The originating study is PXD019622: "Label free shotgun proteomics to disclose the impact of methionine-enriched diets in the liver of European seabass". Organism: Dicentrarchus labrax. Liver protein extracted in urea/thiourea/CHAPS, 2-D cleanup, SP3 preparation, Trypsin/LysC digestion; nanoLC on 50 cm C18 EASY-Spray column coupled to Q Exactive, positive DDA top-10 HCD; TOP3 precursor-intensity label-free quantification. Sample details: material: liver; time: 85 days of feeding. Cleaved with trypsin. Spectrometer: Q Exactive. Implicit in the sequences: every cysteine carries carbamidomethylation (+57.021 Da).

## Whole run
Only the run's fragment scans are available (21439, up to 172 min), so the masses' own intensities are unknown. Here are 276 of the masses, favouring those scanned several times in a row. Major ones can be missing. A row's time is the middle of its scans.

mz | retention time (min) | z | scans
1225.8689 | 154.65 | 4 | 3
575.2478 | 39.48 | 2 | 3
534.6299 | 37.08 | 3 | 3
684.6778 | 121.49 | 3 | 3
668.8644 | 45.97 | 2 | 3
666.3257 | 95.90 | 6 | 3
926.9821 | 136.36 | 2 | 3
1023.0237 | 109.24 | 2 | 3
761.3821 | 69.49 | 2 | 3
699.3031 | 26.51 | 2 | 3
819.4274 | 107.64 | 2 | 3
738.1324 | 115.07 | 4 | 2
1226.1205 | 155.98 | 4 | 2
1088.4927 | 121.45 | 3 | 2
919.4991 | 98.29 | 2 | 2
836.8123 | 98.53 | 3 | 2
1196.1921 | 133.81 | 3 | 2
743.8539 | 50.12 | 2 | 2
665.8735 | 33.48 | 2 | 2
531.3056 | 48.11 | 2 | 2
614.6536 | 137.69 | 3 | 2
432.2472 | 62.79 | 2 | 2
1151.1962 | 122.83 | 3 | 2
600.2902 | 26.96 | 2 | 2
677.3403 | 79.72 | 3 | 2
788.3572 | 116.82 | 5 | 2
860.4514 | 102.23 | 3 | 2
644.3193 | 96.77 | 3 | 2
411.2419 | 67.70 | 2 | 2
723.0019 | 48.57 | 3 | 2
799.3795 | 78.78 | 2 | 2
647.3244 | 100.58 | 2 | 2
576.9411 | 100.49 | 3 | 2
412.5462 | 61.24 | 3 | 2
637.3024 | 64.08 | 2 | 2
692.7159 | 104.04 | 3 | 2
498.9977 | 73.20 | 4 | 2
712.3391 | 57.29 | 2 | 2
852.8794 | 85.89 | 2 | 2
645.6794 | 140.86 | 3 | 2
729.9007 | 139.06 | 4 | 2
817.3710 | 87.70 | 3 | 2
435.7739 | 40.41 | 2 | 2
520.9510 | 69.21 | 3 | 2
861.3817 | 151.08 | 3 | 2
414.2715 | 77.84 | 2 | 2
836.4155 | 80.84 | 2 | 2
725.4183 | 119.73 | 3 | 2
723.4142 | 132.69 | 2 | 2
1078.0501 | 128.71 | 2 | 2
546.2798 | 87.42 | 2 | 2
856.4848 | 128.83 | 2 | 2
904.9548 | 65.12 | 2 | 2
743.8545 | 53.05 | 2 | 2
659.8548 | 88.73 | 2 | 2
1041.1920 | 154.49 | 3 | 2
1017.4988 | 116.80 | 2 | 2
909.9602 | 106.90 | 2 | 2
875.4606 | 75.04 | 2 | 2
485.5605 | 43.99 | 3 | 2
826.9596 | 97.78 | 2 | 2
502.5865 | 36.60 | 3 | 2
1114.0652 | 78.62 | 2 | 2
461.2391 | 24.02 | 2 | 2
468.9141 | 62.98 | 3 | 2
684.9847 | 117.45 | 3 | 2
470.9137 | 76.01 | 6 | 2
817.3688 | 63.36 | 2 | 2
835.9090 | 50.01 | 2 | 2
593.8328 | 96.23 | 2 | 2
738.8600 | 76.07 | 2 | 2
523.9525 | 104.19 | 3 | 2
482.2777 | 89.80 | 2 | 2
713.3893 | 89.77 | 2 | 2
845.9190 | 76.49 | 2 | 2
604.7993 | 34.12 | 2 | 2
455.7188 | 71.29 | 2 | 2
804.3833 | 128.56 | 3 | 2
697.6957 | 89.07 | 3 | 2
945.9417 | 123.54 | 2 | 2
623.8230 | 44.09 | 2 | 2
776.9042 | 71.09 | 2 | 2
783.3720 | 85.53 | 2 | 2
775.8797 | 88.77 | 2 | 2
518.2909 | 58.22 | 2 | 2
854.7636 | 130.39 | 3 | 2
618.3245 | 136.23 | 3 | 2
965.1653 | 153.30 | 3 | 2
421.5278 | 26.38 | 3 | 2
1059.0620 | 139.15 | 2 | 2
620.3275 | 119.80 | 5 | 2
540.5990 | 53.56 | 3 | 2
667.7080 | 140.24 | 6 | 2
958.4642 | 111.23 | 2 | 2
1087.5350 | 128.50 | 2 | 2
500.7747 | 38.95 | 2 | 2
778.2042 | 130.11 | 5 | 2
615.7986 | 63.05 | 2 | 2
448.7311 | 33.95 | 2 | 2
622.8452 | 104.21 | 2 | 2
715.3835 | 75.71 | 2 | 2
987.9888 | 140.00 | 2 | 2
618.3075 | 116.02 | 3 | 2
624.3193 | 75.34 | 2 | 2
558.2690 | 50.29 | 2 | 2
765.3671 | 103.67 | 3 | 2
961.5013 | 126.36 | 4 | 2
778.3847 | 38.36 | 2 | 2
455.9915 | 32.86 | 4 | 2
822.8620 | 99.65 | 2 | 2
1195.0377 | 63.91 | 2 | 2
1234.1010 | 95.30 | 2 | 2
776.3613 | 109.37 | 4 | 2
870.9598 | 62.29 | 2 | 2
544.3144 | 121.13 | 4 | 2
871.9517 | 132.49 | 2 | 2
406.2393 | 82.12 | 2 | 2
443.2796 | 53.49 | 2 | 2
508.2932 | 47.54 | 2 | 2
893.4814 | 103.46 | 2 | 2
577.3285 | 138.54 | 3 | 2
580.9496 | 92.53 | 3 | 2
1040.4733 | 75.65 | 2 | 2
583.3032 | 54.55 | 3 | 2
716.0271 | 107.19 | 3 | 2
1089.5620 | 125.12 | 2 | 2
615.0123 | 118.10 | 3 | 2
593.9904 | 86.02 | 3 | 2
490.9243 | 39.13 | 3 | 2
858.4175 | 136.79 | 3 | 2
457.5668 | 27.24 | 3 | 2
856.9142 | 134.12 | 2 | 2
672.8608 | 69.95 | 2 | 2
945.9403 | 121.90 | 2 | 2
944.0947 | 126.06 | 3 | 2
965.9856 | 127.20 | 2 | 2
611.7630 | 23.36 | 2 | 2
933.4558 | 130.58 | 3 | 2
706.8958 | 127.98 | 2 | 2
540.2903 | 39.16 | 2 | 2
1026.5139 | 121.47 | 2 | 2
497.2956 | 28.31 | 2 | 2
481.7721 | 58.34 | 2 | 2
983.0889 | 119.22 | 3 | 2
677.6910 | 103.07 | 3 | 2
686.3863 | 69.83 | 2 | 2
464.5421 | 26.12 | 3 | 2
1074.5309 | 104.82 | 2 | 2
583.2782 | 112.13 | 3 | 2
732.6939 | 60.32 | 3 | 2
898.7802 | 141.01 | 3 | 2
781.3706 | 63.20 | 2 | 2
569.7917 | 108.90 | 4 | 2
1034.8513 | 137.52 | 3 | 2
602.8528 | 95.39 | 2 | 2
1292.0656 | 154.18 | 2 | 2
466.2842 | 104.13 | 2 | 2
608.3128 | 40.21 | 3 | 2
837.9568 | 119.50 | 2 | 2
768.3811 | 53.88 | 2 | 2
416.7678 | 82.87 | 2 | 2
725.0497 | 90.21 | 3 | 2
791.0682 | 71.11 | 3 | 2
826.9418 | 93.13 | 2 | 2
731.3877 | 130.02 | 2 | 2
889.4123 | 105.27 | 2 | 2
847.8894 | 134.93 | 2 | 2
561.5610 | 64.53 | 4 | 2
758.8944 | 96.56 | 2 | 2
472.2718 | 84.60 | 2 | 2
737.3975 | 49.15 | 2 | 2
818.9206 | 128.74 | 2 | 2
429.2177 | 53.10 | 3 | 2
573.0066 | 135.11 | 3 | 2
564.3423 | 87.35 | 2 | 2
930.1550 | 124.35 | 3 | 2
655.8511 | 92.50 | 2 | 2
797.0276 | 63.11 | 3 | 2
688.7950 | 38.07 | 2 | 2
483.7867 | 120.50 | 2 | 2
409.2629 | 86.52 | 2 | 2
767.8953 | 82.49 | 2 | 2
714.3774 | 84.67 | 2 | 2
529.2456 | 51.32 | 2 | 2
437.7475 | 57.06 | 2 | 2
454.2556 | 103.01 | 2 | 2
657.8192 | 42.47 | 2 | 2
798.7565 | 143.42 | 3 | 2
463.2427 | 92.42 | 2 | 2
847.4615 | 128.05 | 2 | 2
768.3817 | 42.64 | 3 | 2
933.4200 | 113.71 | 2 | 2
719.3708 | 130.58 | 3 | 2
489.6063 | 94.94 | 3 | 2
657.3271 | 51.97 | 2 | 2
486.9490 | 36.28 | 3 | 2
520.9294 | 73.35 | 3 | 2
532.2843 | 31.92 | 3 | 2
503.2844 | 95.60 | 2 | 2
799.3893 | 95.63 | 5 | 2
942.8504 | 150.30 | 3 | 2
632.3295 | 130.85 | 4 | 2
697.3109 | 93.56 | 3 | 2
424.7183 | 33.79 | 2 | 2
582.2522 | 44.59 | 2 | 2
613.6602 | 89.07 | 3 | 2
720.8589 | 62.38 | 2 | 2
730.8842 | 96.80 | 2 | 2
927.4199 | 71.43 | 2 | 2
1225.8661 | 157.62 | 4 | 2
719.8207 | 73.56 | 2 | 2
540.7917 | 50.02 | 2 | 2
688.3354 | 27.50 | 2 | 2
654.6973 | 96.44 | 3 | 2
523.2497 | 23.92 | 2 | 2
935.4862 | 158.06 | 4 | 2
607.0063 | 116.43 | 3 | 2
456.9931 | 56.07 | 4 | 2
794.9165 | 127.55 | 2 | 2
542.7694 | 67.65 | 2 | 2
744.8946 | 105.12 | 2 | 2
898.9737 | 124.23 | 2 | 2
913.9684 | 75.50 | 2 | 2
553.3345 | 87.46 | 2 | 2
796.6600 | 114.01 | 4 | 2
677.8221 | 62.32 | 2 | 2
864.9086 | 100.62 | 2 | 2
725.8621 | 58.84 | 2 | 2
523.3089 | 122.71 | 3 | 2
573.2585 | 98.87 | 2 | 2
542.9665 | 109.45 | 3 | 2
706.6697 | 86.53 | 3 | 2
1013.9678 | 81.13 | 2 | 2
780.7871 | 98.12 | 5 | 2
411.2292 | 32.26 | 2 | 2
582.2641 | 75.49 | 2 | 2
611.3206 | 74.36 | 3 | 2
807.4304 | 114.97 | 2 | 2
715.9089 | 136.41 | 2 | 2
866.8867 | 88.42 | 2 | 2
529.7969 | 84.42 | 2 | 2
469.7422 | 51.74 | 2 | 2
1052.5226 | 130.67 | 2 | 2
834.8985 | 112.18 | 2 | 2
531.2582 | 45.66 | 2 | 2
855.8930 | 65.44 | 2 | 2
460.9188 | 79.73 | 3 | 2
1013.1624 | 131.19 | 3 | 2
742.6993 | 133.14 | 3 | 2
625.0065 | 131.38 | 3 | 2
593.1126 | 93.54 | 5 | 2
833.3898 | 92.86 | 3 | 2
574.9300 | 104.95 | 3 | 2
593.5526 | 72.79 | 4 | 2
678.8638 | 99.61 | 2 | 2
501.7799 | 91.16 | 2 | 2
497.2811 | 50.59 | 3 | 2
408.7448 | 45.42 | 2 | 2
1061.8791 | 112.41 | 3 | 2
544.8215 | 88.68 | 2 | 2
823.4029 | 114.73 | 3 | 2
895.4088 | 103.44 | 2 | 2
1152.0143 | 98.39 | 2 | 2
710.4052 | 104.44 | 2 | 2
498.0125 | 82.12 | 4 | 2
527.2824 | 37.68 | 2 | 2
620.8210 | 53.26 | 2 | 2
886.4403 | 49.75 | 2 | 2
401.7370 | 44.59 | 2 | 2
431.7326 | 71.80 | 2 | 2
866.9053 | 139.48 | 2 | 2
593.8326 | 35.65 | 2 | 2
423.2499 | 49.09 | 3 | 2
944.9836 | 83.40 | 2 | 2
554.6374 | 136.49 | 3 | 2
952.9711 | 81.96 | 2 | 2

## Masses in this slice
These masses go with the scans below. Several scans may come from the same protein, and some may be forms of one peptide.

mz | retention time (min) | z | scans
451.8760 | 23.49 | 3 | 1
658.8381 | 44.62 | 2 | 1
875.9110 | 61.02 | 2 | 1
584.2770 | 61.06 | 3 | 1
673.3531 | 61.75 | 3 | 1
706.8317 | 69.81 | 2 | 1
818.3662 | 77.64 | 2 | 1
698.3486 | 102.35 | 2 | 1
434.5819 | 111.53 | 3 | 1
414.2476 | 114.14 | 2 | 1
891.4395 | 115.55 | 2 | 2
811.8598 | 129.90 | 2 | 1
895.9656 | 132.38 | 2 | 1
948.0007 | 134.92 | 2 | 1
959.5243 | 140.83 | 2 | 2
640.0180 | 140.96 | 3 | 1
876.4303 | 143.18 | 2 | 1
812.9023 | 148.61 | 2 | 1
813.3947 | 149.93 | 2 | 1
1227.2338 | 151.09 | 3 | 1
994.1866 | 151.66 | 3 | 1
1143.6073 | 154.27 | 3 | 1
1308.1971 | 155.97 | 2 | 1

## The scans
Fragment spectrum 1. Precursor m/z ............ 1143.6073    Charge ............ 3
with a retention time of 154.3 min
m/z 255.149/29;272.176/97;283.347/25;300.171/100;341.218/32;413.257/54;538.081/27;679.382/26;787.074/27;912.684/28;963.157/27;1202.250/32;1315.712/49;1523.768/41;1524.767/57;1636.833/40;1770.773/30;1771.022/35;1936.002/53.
Hits:
- WLLLCNPGLAELIAEVIGEDYVKDLSQLEK, possible
Protein: Alpha-1,4 glucan phosphorylase (pygl, A0A8C4IMS3), if the peptide is right
Fragment ions: y13 = 1523.77; y17 = 1936.00; b2 = 300.17; b3 = 413.26; a2 = 272.18; y13 13C = 1524.77

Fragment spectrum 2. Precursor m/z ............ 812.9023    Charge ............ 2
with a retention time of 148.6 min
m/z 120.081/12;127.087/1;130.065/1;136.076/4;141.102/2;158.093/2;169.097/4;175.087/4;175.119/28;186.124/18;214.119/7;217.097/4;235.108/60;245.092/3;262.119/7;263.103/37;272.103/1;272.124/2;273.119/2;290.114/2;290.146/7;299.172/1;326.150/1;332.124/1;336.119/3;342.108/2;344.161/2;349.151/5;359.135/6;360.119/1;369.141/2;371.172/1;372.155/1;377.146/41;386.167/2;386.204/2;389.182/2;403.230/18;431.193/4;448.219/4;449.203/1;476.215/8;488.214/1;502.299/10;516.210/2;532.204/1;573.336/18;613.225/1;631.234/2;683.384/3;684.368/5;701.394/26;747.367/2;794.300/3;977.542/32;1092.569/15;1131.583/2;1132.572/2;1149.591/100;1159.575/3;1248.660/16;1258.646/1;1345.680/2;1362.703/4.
Hits:
- DFNVGDYIQAVLDR, confident
Protein: Alpha-1,4 glucan phosphorylase (pygl, A0A8C4IMS3)
Fragment ions: y1 = 175.12; y2 = 290.15; y3 = 403.23; y4 = 502.30; y5 = 573.34; y6 = 701.39; y8 = 977.54; y9 = 1092.57; y10 = 1149.59; y11 = 1248.66; y12 = 1362.70; b2 = 263.10; b3 = 377.15; b4 = 476.22; y1-NH3 = 158.09; y2-NH3 = 273.12; y3-NH3 = 386.20; y6-H2O = 683.38; y6-NH3 = 684.37; y10-H2O = 1131.58; y10-NH3 = 1132.57; y12-NH3 = 1345.68; b2-H2O = 245.09; b3-H2O = 359.14; b3-NH3 = 360.12; b5-NH3 = 516.21; b6-NH3 = 631.23; b7-NH3 = 794.30; a2 = 235.11; a3 = 349.15; a4 = 448.22; int(NV-CO) = 186.12; int(NV) = 214.12; int(FN) = 262.12; int(VGD) = 272.12; int(QAV) = 299.17; int(GDY) = 336.12; int(NVGD) = 386.17; int(GDYI) = 449.20; immonium F = 120.08; immonium Y = 136.08

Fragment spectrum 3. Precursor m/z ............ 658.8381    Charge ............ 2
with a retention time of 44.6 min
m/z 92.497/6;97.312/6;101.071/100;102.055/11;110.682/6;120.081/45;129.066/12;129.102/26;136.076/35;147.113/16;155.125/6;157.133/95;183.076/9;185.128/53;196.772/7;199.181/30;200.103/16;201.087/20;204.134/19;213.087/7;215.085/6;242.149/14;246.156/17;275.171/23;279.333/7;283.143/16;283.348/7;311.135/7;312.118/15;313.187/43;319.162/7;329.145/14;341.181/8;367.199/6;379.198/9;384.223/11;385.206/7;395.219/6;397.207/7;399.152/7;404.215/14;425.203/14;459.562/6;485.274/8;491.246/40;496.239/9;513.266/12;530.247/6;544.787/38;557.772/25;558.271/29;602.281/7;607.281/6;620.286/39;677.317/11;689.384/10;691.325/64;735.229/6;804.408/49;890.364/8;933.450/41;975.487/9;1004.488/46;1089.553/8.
Hits:
- ALQAELAESEAGK, confident
Protein: Sepiapterin reductase (A0A8C4FCE9)
Fragment ions: y1 = 147.11; y2 = 204.13; y3 = 275.17; y4 = 404.22; y5 = 491.25; y6 = 620.29; y7 = 691.33; y8 = 804.41; y9 = 933.45; y10 = 1004.49; b2 = 185.13; b3 = 313.19; b4 = 384.22; b5 = 513.27; y1-H2O = 129.10; y6-H2O = 602.28; y11-H2O²⁺ = 557.77; b4-NH3 = 367.20; b5-NH3 = 496.24; a2 = 157.13; a5 = 485.27; int(AG) = 129.07; int(AE-H2O) = 183.08; int(QA) = 200.10; int(AE) = 201.09; int(LQ) = 242.15; int(QAE-H2O) = 311.14; int(QAE) = 329.15; int(AELA) = 385.21; immonium Q = 101.07; immonium E = 102.06; y11-H2O²⁺ 13C = 558.27

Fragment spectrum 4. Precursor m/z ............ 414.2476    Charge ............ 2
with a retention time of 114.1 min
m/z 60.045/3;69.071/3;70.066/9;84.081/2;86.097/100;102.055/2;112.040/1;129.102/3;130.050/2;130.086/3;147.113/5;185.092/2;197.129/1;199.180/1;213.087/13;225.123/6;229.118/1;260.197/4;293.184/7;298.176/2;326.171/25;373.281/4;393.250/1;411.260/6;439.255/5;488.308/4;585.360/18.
Hits:
- (ac)-SIPDLIK, likely
- (ac)-SLPDILK, unlikely
Protein: Thymidine phosphorylase (A0A8P4GJB3)
Fragment ions, assuming the first: y1 = 147.11; y2 = 260.20; y3 = 373.28; y4 = 488.31; y5 = 585.36; y5²⁺ = 293.18; b1 = 130.05; y1-H2O = 129.10; y1-NH3 = 130.09; b2-H2O = 225.12; a1 = 102.06; int(PD-CO) = 185.09; int(PD) = 213.09; int(DL) = 229.12; int(IPD) = 326.17; int(IPDL) = 439.26; immonium S = 60.05; immonium P = 70.07; immonium K-NH3 = 84.08; immonium L/I = 86.10

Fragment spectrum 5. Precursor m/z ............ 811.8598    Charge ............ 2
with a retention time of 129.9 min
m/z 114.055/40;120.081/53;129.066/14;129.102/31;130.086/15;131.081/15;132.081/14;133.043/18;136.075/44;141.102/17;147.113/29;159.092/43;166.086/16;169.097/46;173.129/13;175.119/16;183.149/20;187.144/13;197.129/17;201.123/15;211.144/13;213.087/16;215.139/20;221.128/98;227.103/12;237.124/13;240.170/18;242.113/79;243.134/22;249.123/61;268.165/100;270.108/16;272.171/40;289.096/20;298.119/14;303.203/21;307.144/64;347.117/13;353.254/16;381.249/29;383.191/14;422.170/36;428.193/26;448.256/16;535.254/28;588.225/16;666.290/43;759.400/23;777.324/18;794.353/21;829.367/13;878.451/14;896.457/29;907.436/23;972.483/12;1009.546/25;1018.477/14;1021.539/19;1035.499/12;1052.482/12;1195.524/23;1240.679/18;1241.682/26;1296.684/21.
Hits:
- (ac)-AQWCQLQMLDCK, confident
Protein: Signal transducer and activator of transcription (stat1a, A0A8C4GH99)
Fragment ions: y1 = 147.11; y2 = 307.14; y3 = 422.17; y4 = 535.25; y5 = 666.29; y6 = 794.35; y7 = 907.44; y8 = 1035.50; y9 = 1195.52; b1 = 114.06; b2 = 242.11; b3 = 428.19; b4 = 588.23; b6 = 829.37; y1-H2O = 129.10; y1-NH3 = 130.09; y6-NH3 = 777.32; y8-NH3 = 1018.48; immonium C(cam) = 133.04; immonium W = 159.09

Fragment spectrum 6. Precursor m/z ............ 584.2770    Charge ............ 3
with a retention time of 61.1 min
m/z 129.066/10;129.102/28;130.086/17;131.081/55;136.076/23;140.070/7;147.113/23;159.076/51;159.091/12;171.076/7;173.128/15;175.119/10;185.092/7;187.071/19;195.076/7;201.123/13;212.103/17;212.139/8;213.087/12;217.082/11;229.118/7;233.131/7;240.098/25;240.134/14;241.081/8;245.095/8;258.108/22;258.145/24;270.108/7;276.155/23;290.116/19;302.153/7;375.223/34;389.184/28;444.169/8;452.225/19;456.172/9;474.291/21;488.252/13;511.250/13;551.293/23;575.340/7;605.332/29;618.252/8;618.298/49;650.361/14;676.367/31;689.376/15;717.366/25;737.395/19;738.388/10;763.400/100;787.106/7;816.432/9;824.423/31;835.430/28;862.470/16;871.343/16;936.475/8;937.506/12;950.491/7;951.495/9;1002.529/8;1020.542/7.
Hits:
- SAEQEGEGTVSAMVVEK, confident
Protein: Signal transducer and activator of transcription (stat1a, A0A8C4GH99)
Fragment ions: y1 = 147.11; y2 = 276.16; y3 = 375.22; y4 = 474.29; y5 = 605.33; y6 = 676.37; y7 = 763.40; y8 = 862.47; y10 = 1020.54; b2 = 159.08; y1-H2O = 129.10; y1-NH3 = 130.09; y2-H2O = 258.15; y10-H2O = 1002.53; b3-H2O = 270.11; b9-H2O = 871.34; a2 = 131.08; int(TV-CO) = 173.13; int(EG) = 187.07; int(TV) = 201.12; int(VE) = 229.12; int(EQ-H2O) = 240.10; int(EQ) = 258.11; int(SAM) = 290.12; int(AMV) = 302.15; int(VSAM) = 389.18; int(EQEG) = 444.17
Probable second peptide in the scan: RGFQEVVTPNIYNSK (3+, m/z 584.64): y4 = 511.25; b5 = 618.30; b6 = 717.37; b7 = 816.43; y7 = 835.43; y8 = 936.48

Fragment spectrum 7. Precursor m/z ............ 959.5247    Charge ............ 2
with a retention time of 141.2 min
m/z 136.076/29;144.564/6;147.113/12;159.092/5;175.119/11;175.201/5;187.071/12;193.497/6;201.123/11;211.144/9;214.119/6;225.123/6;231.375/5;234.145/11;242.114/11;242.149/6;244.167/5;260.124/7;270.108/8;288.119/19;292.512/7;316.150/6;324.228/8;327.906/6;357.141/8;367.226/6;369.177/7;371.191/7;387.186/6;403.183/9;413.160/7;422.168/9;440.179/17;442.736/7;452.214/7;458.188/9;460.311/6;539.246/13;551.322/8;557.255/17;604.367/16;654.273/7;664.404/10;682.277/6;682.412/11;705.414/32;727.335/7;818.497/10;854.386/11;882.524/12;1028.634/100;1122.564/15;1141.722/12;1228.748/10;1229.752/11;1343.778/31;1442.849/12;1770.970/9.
Hits:
- DATSTVDSLPLITGSIISK, confident
Protein: Thymidine phosphorylase (A0A8P4GJB3)
Fragment ions: y1 = 147.11; y2 = 234.15; y4 = 460.31; y6 = 604.37; y7 = 705.41; y8 = 818.50; y10 = 1028.63; y11 = 1141.72; y12 = 1228.75; y13 = 1343.78; y14 = 1442.85; b2 = 187.07; b3 = 288.12; b3-H2O = 270.11; b4-H2O = 357.14; b5-H2O = 458.19; b6-H2O = 557.26; a3 = 260.12; int(TV) = 201.12; int(LP) = 211.14; int(TVD) = 316.15; int(LPL) = 324.23; int(STVD) = 403.18; y12 13C = 1229.75

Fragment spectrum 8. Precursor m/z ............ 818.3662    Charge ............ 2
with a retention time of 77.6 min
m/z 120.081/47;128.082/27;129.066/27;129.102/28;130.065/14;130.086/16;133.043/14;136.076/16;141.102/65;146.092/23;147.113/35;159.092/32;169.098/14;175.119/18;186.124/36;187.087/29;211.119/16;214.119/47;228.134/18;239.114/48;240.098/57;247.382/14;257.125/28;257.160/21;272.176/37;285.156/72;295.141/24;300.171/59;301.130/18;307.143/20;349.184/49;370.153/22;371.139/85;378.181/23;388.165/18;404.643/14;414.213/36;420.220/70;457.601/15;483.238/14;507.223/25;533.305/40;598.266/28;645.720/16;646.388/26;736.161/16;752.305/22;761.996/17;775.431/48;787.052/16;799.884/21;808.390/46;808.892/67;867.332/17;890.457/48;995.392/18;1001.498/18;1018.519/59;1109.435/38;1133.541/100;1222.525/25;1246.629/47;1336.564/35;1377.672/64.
Hits:
- LWNLNQDNMEACK, confident
Protein: THO complex 1 (thoc1, A0A8C4DZD2)
Fragment ions: y1 = 147.11; y2 = 307.14; y3 = 378.18; y4 = 507.22; y6 = 752.31; y7 = 867.33; y8 = 995.39; y9 = 1109.44; y10 = 1222.53; y11 = 1336.56; b2 = 300.17; b3 = 414.21; y1-H2O = 129.10; y1-NH3 = 130.09; a2 = 272.18; immonium C(cam) = 133.04; immonium W = 159.09

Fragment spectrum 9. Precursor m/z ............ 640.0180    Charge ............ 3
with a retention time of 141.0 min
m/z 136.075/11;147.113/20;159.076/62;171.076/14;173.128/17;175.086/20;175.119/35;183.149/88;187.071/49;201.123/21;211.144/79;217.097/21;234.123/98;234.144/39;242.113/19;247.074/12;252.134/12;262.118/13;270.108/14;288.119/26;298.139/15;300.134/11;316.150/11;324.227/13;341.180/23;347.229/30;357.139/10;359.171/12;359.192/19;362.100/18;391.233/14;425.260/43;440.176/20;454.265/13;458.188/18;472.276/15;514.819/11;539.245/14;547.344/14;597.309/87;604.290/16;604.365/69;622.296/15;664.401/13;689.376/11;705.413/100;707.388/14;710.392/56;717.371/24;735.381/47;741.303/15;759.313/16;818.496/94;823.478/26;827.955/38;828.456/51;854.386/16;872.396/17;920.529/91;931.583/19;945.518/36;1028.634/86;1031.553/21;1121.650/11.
Same neutral mass as scan 7, at another charge and at about the same time. Recurring here: scan 7's b2, b3, y1, y2, y6, y7, y8 and y10.
Hits:
- DATSTVDSLPLITGSIISK, confident
Protein: Thymidine phosphorylase (A0A8P4GJB3)
Fragment ions: y1 = 147.11; y2 = 234.14; y3 = 347.23; y5 = 547.34; y6 = 604.37; y7 = 705.41; y8 = 818.50; y9 = 931.58; y10 = 1028.63; y10²⁺ = 514.82; b2 = 187.07; b3 = 288.12; b3-H2O = 270.11; b4-H2O = 357.14; b5-H2O = 458.19; b8-H2O = 759.31; b9-H2O = 872.40; a2 = 159.08; int(TVD-H2O) = 298.14; int(TVD) = 316.15; int(LPL) = 324.23; int(ITGS) = 359.19

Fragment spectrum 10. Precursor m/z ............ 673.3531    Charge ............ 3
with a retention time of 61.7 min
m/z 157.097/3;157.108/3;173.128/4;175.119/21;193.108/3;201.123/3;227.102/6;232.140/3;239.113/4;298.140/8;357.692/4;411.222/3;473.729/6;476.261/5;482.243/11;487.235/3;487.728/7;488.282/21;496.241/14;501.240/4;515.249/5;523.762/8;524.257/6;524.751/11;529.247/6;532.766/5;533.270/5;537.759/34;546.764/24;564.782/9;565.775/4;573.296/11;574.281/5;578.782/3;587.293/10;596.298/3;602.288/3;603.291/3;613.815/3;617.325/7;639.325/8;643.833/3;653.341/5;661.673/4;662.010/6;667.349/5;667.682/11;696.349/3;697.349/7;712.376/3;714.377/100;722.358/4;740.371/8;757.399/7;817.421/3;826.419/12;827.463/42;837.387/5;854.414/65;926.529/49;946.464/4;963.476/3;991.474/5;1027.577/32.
Hits:
- RTFAYTNHTVLPEALER, confident
Protein: Alpha-1,4 glucan phosphorylase (pygl, A0A8C4IMS3)
Fragment ions: y1 = 175.12; y4 = 488.28; y5 = 617.33; y6 = 714.38; y6²⁺ = 357.69; y7 = 827.46; y8 = 926.53; y9 = 1027.58; b4 = 476.26; b5 = 639.33; b6 = 740.37; b7 = 854.41; b8 = 991.47; b8²⁺ = 496.24; b9²⁺ = 546.76; b10²⁺ = 596.30; y1-H2O = 157.11; y6-NH3 = 697.35; b6-H2O = 722.36; b7-NH3 = 837.39; b8-H2O²⁺ = 487.24; b8-NH3²⁺ = 487.73; b9-H2O²⁺ = 537.76; b10-H2O²⁺ = 587.29; b11-H2O²⁺ = 643.83; a6 = 712.38; a7 = 826.42; a8 = 963.48; precursor-H2O³⁺ = 667.35; precursor-NH3³⁺ = 667.68; int(TV-CO) = 173.13; int(TV) = 201.12; int(PE) = 227.10; int(HT) = 239.11; int(PEA) = 298.14; int(LPEA) = 411.22

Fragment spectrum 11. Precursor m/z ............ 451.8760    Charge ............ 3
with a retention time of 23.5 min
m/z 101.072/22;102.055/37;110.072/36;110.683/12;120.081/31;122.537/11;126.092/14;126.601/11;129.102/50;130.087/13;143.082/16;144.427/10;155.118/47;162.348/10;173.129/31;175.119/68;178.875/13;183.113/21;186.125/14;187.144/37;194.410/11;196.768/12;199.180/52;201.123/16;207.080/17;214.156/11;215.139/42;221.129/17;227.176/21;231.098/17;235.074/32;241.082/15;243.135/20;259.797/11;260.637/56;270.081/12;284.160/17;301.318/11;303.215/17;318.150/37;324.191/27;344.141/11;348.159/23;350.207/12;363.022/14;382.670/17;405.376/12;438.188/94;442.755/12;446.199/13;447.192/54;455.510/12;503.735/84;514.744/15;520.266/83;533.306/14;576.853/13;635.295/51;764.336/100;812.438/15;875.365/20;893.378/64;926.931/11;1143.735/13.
Hits:
- M(ox)SLIEEDGCKR, confident
Protein: Alpha-1,4 glucan phosphorylase (pygl, A0A8C4IMS3)
Fragment ions: y1 = 175.12; y2 = 303.22; y4 = 520.27; y4²⁺ = 260.64; y5 = 635.30; y5²⁺ = 318.15; y6 = 764.34; y6²⁺ = 382.67; y7 = 893.38; y7²⁺ = 447.19; y8²⁺ = 503.74; b2 = 235.07; b3 = 348.16; y7-H2O = 875.37; y7-H2O²⁺ = 438.19; b3-CH4SO = 284.16; a2 = 207.08; precursor-NH3³⁺ = 446.20; int(SL-CO) = 173.13; int(SL-H2O) = 183.11; int(LI-CO) = 199.18; int(SL) = 201.12; int(IE-CO) = 215.14; int(LI) = 227.18; int(IE) = 243.14; immonium E = 102.06

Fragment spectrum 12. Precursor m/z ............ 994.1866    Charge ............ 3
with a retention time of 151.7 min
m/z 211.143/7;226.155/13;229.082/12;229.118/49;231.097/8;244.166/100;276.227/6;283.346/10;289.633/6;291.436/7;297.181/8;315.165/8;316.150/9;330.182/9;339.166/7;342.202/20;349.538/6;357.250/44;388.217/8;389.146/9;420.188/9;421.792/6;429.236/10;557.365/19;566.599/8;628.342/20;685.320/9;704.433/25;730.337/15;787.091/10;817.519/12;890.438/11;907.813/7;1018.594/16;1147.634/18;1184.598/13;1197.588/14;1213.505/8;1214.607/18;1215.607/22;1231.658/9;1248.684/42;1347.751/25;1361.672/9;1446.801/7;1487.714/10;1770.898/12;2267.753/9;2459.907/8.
Hits:
- DLLSDWLDKQFGSQVTENSIFSILPK, confident
Protein: Cysteine--tRNA ligase, cytoplasmic (cars1, A0A8C4EUS7)
Fragment ions: y2 = 244.17; y3 = 357.25; y5 = 557.37; y6 = 704.43; y7 = 817.52; y9 = 1018.59; y10 = 1147.63; y11 = 1248.68; y12 = 1347.75; b2 = 229.12; b3 = 342.20; b4 = 429.24; b6 = 730.34; b10 = 1214.61; b11 = 1361.67; y2-H2O = 226.16; y11-NH3 = 1231.66; b10-NH3 = 1197.59; b13-H2O = 1487.71; int(LP) = 211.14; int(TE) = 231.10; int(SQV) = 315.17; int(LSD) = 316.15; int(SDW) = 389.15; int(QFGS) = 420.19; b10 13C = 1215.61

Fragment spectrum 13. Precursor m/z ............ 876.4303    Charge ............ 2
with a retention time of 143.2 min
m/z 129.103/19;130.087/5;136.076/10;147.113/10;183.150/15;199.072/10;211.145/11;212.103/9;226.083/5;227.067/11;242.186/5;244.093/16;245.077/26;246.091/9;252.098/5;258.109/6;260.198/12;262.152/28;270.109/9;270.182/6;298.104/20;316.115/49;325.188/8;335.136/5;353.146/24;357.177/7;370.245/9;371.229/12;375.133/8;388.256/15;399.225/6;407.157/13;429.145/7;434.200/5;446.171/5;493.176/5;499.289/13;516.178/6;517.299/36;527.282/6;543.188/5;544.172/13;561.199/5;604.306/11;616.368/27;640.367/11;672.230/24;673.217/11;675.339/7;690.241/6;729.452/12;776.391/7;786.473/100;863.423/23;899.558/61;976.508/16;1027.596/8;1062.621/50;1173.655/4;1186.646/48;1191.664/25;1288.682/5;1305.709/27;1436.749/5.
Hits:
- EDAMNEYIGLVEQLK, confident
Protein: Acyl-CoA-binding protein (LOC127365382, A0A8P4KDN7)
Fragment ions: y1 = 147.11; y2 = 260.20; y3 = 388.26; y4 = 517.30; y5 = 616.37; y6 = 729.45; y7 = 786.47; y8 = 899.56; y9 = 1062.62; y10 = 1191.66; y11 = 1305.71; y12 = 1436.75; b2 = 245.08; b3 = 316.12; b5 = 561.20; b6 = 690.24; y1-H2O = 129.10; y1-NH3 = 130.09; y2-H2O = 242.19; y3-H2O = 370.25; y3-NH3 = 371.23; y4-H2O = 499.29; y10-H2O = 1173.66; y11-NH3 = 1288.68; b2-H2O = 227.07; b3-H2O = 298.10; b4-H2O = 429.15; b5-H2O = 543.19; b5-NH3 = 544.17; b6-H2O = 672.23; b6-NH3 = 673.22; int(NE-H2O) = 226.08; int(NE) = 244.09; int(MN) = 246.09; int(EQ) = 258.11; int(GLV) = 270.18; int(VEQ) = 357.18; int(MNE) = 375.13; int(GLVE) = 399.23; int(NEY) = 407.16; int(AMNE) = 446.17; immonium Y = 136.08

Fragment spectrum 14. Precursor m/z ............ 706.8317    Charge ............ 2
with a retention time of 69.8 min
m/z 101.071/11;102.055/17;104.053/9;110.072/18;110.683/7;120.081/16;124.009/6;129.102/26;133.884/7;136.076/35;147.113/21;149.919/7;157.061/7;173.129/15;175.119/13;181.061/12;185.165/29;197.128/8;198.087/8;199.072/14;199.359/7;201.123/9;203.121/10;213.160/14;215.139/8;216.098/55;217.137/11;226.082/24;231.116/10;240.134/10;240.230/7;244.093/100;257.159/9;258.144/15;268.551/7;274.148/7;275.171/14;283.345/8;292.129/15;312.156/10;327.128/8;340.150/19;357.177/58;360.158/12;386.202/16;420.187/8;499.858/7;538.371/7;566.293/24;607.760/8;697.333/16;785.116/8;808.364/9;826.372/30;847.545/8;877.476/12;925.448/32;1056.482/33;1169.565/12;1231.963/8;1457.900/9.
Hits:
- NEIMVEMYQQK, confident
Protein: Transport and Golgi organization protein 1 homolog (MIA3, A0A8P4K2I3)
Fragment ions: y1 = 147.11; y2 = 275.17; y4 = 566.29; y5 = 697.33; y6 = 826.37; y7 = 925.45; y8 = 1056.48; y9 = 1169.57; b2 = 244.09; b3 = 357.18; y1-H2O = 129.10; y2-H2O = 257.16; y2-NH3 = 258.14; y3-NH3 = 386.20; y6-H2O = 808.36; b2-H2O = 226.08; b3-NH3 = 340.15; a2 = 216.10; int(MV-CO) = 203.12; int(MV) = 231.12; int(YQ) = 292.13; int(MVE) = 360.16; int(YQQ) = 420.19; immonium Q = 101.07; immonium E = 102.06; immonium M = 104.05; immonium Y = 136.08

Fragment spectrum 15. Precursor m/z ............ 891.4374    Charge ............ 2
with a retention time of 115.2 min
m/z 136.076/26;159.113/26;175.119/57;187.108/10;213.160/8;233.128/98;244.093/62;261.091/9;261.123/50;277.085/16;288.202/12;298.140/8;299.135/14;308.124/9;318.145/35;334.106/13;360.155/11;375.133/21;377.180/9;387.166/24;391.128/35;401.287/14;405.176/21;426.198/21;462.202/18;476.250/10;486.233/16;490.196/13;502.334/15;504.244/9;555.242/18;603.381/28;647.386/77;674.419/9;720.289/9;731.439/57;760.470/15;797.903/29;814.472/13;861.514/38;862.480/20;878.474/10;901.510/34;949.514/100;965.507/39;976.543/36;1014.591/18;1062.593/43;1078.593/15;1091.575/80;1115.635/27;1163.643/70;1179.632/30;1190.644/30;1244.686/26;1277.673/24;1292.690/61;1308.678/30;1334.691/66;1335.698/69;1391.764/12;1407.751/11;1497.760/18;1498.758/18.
Hits: no reliable match
A peptide near this m/z would explain some peaks: SVPYGSVDDTLPYLVR (2+, m/z 890.96): y1 = 175.12; b2 = 187.11; b5 = 504.24; y5 = 647.39; y6 = 760.47; y7 = 861.51; y8 = 976.54; y9 = 1091.58; y10 = 1190.64; y11 = 1277.67; y12 = 1334.69; y13 = 1497.76

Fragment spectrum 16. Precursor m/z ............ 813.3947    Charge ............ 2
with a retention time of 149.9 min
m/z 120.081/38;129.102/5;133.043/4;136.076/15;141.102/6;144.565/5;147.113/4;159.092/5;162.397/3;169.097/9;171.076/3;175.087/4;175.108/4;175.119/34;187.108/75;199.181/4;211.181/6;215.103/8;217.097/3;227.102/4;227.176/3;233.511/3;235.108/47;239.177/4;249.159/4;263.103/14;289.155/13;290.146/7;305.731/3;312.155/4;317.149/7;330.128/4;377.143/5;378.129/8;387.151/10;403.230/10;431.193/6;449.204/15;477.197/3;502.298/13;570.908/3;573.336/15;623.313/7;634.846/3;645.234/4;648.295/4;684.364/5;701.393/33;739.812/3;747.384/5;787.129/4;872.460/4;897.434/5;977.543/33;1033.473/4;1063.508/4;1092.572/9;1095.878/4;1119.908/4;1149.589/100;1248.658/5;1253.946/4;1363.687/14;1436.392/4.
Compared with scan 2, this peptide measures about 0.98 Da heavier. The peaks in common include that scan's y3, y4, y5, y6, y8, y9, y10 and y11. Moved by the same mass: scan 2's b3 to 378.13, b4 to 477.20, y12 to 1363.69.
Hits:
- DFN(deam)VGDYIQAVLDR, confident
Protein: Alpha-1,4 glucan phosphorylase (pygl, A0A8C4IMS3)
Fragment ions: y1 = 175.12; y2 = 290.15; y3 = 403.23; y4 = 502.30; y5 = 573.34; y6 = 701.39; y8 = 977.54; y9 = 1092.57; y10 = 1149.59; y11 = 1248.66; y12 = 1363.69; b2 = 263.10; b3 = 378.13; b4 = 477.20; y6-NH3 = 684.36; a2 = 235.11; a4 = 449.20; int(N(deam)V-CO) = 187.11; int(N(deam)V) = 215.10; int(N(deam)VGD) = 387.15; immonium F = 120.08; immonium Y = 136.08

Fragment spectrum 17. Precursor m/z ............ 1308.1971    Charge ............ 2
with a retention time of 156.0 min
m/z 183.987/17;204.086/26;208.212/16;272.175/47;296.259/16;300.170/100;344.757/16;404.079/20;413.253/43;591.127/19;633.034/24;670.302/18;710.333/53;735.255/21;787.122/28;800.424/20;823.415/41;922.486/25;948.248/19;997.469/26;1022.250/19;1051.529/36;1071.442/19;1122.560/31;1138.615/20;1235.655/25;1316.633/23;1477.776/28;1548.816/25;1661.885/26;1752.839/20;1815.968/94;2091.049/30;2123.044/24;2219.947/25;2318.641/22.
Hits:
- WLLLCNPGLAELIAEVIGEDYVK, confident
Protein: Alpha-1,4 glucan phosphorylase (pygl, A0A8C4IMS3)
Fragment ions: y6 = 710.33; y7 = 823.42; y8 = 922.49; y9 = 1051.53; y10 = 1122.56; y11 = 1235.66; y13 = 1477.78; y14 = 1548.82; y15 = 1661.89; y17 = 1815.97; b2 = 300.17; b3 = 413.25; b10 = 1138.62; a2 = 272.18

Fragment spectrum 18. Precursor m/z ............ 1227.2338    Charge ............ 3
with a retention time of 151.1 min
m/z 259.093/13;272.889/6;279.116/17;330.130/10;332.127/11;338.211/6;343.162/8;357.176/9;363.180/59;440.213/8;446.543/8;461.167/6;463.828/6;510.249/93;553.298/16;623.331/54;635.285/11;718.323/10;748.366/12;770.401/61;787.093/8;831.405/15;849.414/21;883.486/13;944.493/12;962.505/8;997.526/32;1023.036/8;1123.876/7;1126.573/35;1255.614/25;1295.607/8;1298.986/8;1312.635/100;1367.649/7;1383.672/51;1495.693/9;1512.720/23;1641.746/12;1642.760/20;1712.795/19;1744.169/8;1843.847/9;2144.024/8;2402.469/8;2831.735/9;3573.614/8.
Hits:
- FMLN(deam)GALTIGTMDGANVEMAEEAGEENLFIFGMR, probable
Protein: Alpha-1,4 glucan phosphorylase (pygl, A0A8C4IMS3)
Fragment ions: y3 = 363.18; y4 = 510.25; y5 = 623.33; y6 = 770.40; y7 = 883.49; y8 = 997.53; y9 = 1126.57; y10 = 1255.61; y11 = 1312.64; y12 = 1383.67; y13 = 1512.72; y14 = 1641.75; y15 = 1712.80; y16 = 1843.85; b2 = 279.12; b6 = 635.29; b7 = 748.37; b8 = 849.41; b9 = 962.51; y11-NH3 = 1295.61; y13-NH3 = 1495.69; b8-H2O = 831.41; b9-H2O = 944.49; int(EE) = 259.09; int(AEE) = 330.13; int(EMA) = 332.13; int(NVE) = 343.16; int(ENL) = 357.18; int(EMAE) = 461.17; y14 13C = 1642.76

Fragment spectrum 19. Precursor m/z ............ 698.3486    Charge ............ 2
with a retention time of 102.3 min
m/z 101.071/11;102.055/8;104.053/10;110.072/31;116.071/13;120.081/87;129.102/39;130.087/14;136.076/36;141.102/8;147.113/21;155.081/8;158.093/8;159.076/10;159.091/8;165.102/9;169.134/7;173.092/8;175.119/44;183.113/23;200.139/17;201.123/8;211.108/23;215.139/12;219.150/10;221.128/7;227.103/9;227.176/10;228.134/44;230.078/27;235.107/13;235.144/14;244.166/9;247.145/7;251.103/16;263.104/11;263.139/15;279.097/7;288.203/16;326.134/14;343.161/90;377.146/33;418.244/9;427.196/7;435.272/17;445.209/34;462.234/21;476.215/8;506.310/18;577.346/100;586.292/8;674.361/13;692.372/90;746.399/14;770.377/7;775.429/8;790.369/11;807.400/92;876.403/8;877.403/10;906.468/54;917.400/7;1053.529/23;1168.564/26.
Hits:
- LNDFVDDAAFIR, confident
Protein: Alpha-1,4 glucan phosphorylase (pygl, A0A8C4IMS3)
Fragment ions: y1 = 175.12; y2 = 288.20; y3 = 435.27; y4 = 506.31; y5 = 577.35; y6 = 692.37; y7 = 807.40; y8 = 906.47; y9 = 1053.53; y10 = 1168.56; b2 = 228.13; b3 = 343.16; y1-NH3 = 158.09; y3-NH3 = 418.24; y6-H2O = 674.36; y7-NH3 = 790.37; b2-NH3 = 211.11; b3-NH3 = 326.13; a2 = 200.14; int(FV-CO) = 219.15; int(ND) = 230.08; int(DF-CO) = 235.11; int(FV) = 247.15; int(DF) = 263.10; int(NDF) = 377.15; int(NDFV) = 476.22; immonium F = 120.08

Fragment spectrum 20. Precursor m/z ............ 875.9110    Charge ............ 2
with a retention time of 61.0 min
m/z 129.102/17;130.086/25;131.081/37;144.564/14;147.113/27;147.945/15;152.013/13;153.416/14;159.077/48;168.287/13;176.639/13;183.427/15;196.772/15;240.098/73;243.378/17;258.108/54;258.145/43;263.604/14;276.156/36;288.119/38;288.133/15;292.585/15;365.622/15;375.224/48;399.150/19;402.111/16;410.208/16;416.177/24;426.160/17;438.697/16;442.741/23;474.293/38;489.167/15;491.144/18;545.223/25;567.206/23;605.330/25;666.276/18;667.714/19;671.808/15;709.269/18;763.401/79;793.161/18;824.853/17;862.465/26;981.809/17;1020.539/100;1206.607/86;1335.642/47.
Same neutral mass as scan 6, in a different charge state and at about the same time. Shared peaks include that scan's y1, y2, y3, y4, y5, y7, y8 and y10.
Hits:
- SAEQEGEGTVSAMVVEK, confident
Protein: Signal transducer and activator of transcription (stat1a, A0A8C4GH99)
Fragment ions: y1 = 147.11; y2 = 276.16; y3 = 375.22; y4 = 474.29; y5 = 605.33; y7 = 763.40; y8 = 862.47; y10 = 1020.54; y12 = 1206.61; y13 = 1335.64; b2 = 159.08; b3 = 288.12; b4 = 416.18; b5 = 545.22; y1-H2O = 129.10; y1-NH3 = 130.09; y2-H2O = 258.15; b4-NH3 = 399.15; a2 = 131.08; int(EQ-H2O) = 240.10; int(EQ) = 258.11

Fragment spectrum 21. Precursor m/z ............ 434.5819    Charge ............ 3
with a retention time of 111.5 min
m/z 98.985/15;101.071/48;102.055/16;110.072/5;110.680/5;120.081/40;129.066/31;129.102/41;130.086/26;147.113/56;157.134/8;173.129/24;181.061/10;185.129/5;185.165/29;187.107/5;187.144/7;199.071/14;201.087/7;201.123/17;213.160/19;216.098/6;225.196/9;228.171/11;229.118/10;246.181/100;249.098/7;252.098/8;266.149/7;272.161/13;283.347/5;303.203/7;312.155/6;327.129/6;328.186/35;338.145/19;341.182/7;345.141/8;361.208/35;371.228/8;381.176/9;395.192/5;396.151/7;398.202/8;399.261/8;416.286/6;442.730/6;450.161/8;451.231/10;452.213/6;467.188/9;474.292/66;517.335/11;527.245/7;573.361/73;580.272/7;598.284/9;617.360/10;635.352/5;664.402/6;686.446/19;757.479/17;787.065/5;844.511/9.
Hits:
- GAESLSALVLDVK, confident
Protein: Thymidine phosphorylase (A0A8P4GJB3)
Fragment ions: y1 = 147.11; y2 = 246.18; y3 = 361.21; y4 = 474.29; y5 = 573.36; y6 = 686.45; y7 = 757.48; y8 = 844.51; b2 = 129.07; b4 = 345.14; y1-H2O = 129.10; y1-NH3 = 130.09; y2-H2O = 228.17; b4-H2O = 327.13; b6-H2O = 527.25; b7-H2O = 598.28; a2 = 101.07; int(AL-CO) = 157.13; int(SL-CO) = 173.13; int(AL) = 185.13; int(LV-CO) = 185.17; int(AE) = 201.09; int(SL) = 201.12; int(LV) = 213.16; int(LD) = 229.12; int(LSA) = 272.16; int(VLD) = 328.19; int(SALV) = 371.23; immonium E = 102.06

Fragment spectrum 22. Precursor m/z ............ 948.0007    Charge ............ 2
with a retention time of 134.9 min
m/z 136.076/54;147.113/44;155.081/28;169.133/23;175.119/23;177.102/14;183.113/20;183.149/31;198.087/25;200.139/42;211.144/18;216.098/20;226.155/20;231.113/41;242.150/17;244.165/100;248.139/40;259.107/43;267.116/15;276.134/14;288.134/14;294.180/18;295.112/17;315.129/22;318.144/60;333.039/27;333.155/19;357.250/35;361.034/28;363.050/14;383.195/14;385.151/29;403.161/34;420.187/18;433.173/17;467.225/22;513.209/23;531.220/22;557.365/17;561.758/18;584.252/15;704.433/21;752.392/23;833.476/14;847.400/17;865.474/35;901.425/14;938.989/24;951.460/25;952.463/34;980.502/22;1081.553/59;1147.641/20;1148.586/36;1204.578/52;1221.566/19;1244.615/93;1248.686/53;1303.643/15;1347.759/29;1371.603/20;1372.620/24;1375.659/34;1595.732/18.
Against scan 12, the neutral mass is about 1085.55 Da lighter. Recurring here: scan 12's y2, y3, y5, y6, y10, y11 and y12.
Hits:
- QFGSQVTENSIFSILPK, confident
Protein: Cysteine--tRNA ligase, cytoplasmic (cars1, A0A8C4EUS7)
Fragment ions: y1 = 147.11; y2 = 244.17; y3 = 357.25; y5 = 557.37; y6 = 704.43; y10 = 1147.64; y11 = 1248.69; y12 = 1347.76; b2 = 276.13; b3 = 333.16; b4 = 420.19; y2-H2O = 226.16; b2-NH3 = 259.11; b4-NH3 = 403.16; b5-NH3 = 531.22; a2 = 248.14; precursor-H2O²⁺ = 938.99

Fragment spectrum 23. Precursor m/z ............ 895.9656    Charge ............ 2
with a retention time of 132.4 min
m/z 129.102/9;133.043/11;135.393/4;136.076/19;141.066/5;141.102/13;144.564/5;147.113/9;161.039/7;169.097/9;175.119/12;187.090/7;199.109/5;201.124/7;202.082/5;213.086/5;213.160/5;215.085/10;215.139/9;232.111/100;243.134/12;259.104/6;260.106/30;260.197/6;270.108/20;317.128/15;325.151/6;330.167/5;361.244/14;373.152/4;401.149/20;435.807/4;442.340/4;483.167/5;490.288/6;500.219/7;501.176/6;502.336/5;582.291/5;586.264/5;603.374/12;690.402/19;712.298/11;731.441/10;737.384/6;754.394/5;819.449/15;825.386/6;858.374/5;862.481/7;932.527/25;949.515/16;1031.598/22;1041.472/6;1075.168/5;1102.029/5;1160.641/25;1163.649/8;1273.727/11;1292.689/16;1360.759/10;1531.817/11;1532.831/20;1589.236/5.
Hits:
- CVGNSLEVIESLETLK, confident
Protein: Thymidine phosphorylase (A0A8P4GJB3)
Fragment ions: y1 = 147.11; y2 = 260.20; y3 = 361.24; y4 = 490.29; y5 = 603.37; y6 = 690.40; y7 = 819.45; y8 = 932.53; y9 = 1031.60; y10 = 1160.64; y11 = 1273.73; y12 = 1360.76; y14 = 1531.82; b2 = 260.11; b3 = 317.13; y1-H2O = 129.10; b5-NH3 = 501.18; a1 = 133.04; a2 = 232.11; int(SL) = 201.12; int(NS) = 202.08; int(VI) = 213.16; int(TL) = 215.14; int(LE) = 243.13; int(GNS) = 259.10; int(SLE) = 330.17; y14 13C = 1532.83

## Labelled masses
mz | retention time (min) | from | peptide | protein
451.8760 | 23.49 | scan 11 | M(ox)SLIEEDGCKR | pygl
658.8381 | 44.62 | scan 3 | ALQAELAESEAGK | Sepiapterin reductase (A0A8C4FCE9)
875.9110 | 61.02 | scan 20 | SAEQEGEGTVSAMVVEK | stat1a
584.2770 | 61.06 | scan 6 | SAEQEGEGTVSAMVVEK | stat1a
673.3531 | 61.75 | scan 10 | RTFAYTNHTVLPEALER | pygl
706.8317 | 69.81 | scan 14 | NEIMVEMYQQK | MIA3
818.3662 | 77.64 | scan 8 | LWNLNQDNMEACK | thoc1
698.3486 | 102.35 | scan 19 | LNDFVDDAAFIR | pygl
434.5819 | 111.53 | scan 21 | GAESLSALVLDVK | Thymidine phosphorylase (A0A8P4GJB3)
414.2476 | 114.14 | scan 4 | (ac)-SIPDLIK (I or L uncertain) | Thymidine phosphorylase (A0A8P4GJB3)
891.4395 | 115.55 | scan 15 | unknown | -
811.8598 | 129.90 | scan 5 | (ac)-AQWCQLQMLDCK | stat1a
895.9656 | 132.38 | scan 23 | CVGNSLEVIESLETLK | Thymidine phosphorylase (A0A8P4GJB3)
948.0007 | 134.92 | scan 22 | QFGSQVTENSIFSILPK | cars1
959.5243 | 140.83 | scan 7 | DATSTVDSLPLITGSIISK | Thymidine phosphorylase (A0A8P4GJB3)
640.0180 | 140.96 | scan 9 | DATSTVDSLPLITGSIISK | Thymidine phosphorylase (A0A8P4GJB3)
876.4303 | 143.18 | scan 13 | EDAMNEYIGLVEQLK | Acyl-CoA-binding protein (A0A8P4KDN7)
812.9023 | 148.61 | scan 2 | DFNVGDYIQAVLDR | pygl
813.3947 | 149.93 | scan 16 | DFN(deam)VGDYIQAVLDR | pygl
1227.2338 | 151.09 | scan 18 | FMLN(deam)GALTIGTMDGANVEMAEEAGEENLFIFGMR | pygl
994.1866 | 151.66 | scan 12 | DLLSDWLDKQFGSQVTENSIFSILPK | cars1
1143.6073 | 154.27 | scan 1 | WLLLCNPGLAELIAEVIGEDYVKDLSQLEK (uncertain) | pygl, if the peptide is right
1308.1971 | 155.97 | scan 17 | WLLLCNPGLAELIAEVIGEDYVK | pygl

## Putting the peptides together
- Scans 2, 10, 11, 16, 17, 18 and 19: 6 peptides of Alpha-1,4 glucan phosphorylase (pygl, A0A8C4IMS3). These scans cover residues 296-309, 408-424, 466-476, 529-551, 559-570 and 719-752 of its 892 residues. Scan 1 may belong here too.
- Scans 4, 7, 9, 21 and 23: 4 peptides of Thymidine phosphorylase (A0A8P4GJB3). These scans cover residues 2-8, 170-188, 190-202 and 247-262 of its 449 residues.
- Scans 5, 6 and 20: 2 peptides of Signal transducer and activator of transcription (stat1a, A0A8C4GH99). These scans cover residues 2-13 and 121-137 of its 778 residues.
- Scans 12 and 22: 2 peptides of Cysteine--tRNA ligase, cytoplasmic (cars1, A0A8C4EUS7). These scans cover residues 281-306 of its 833 residues.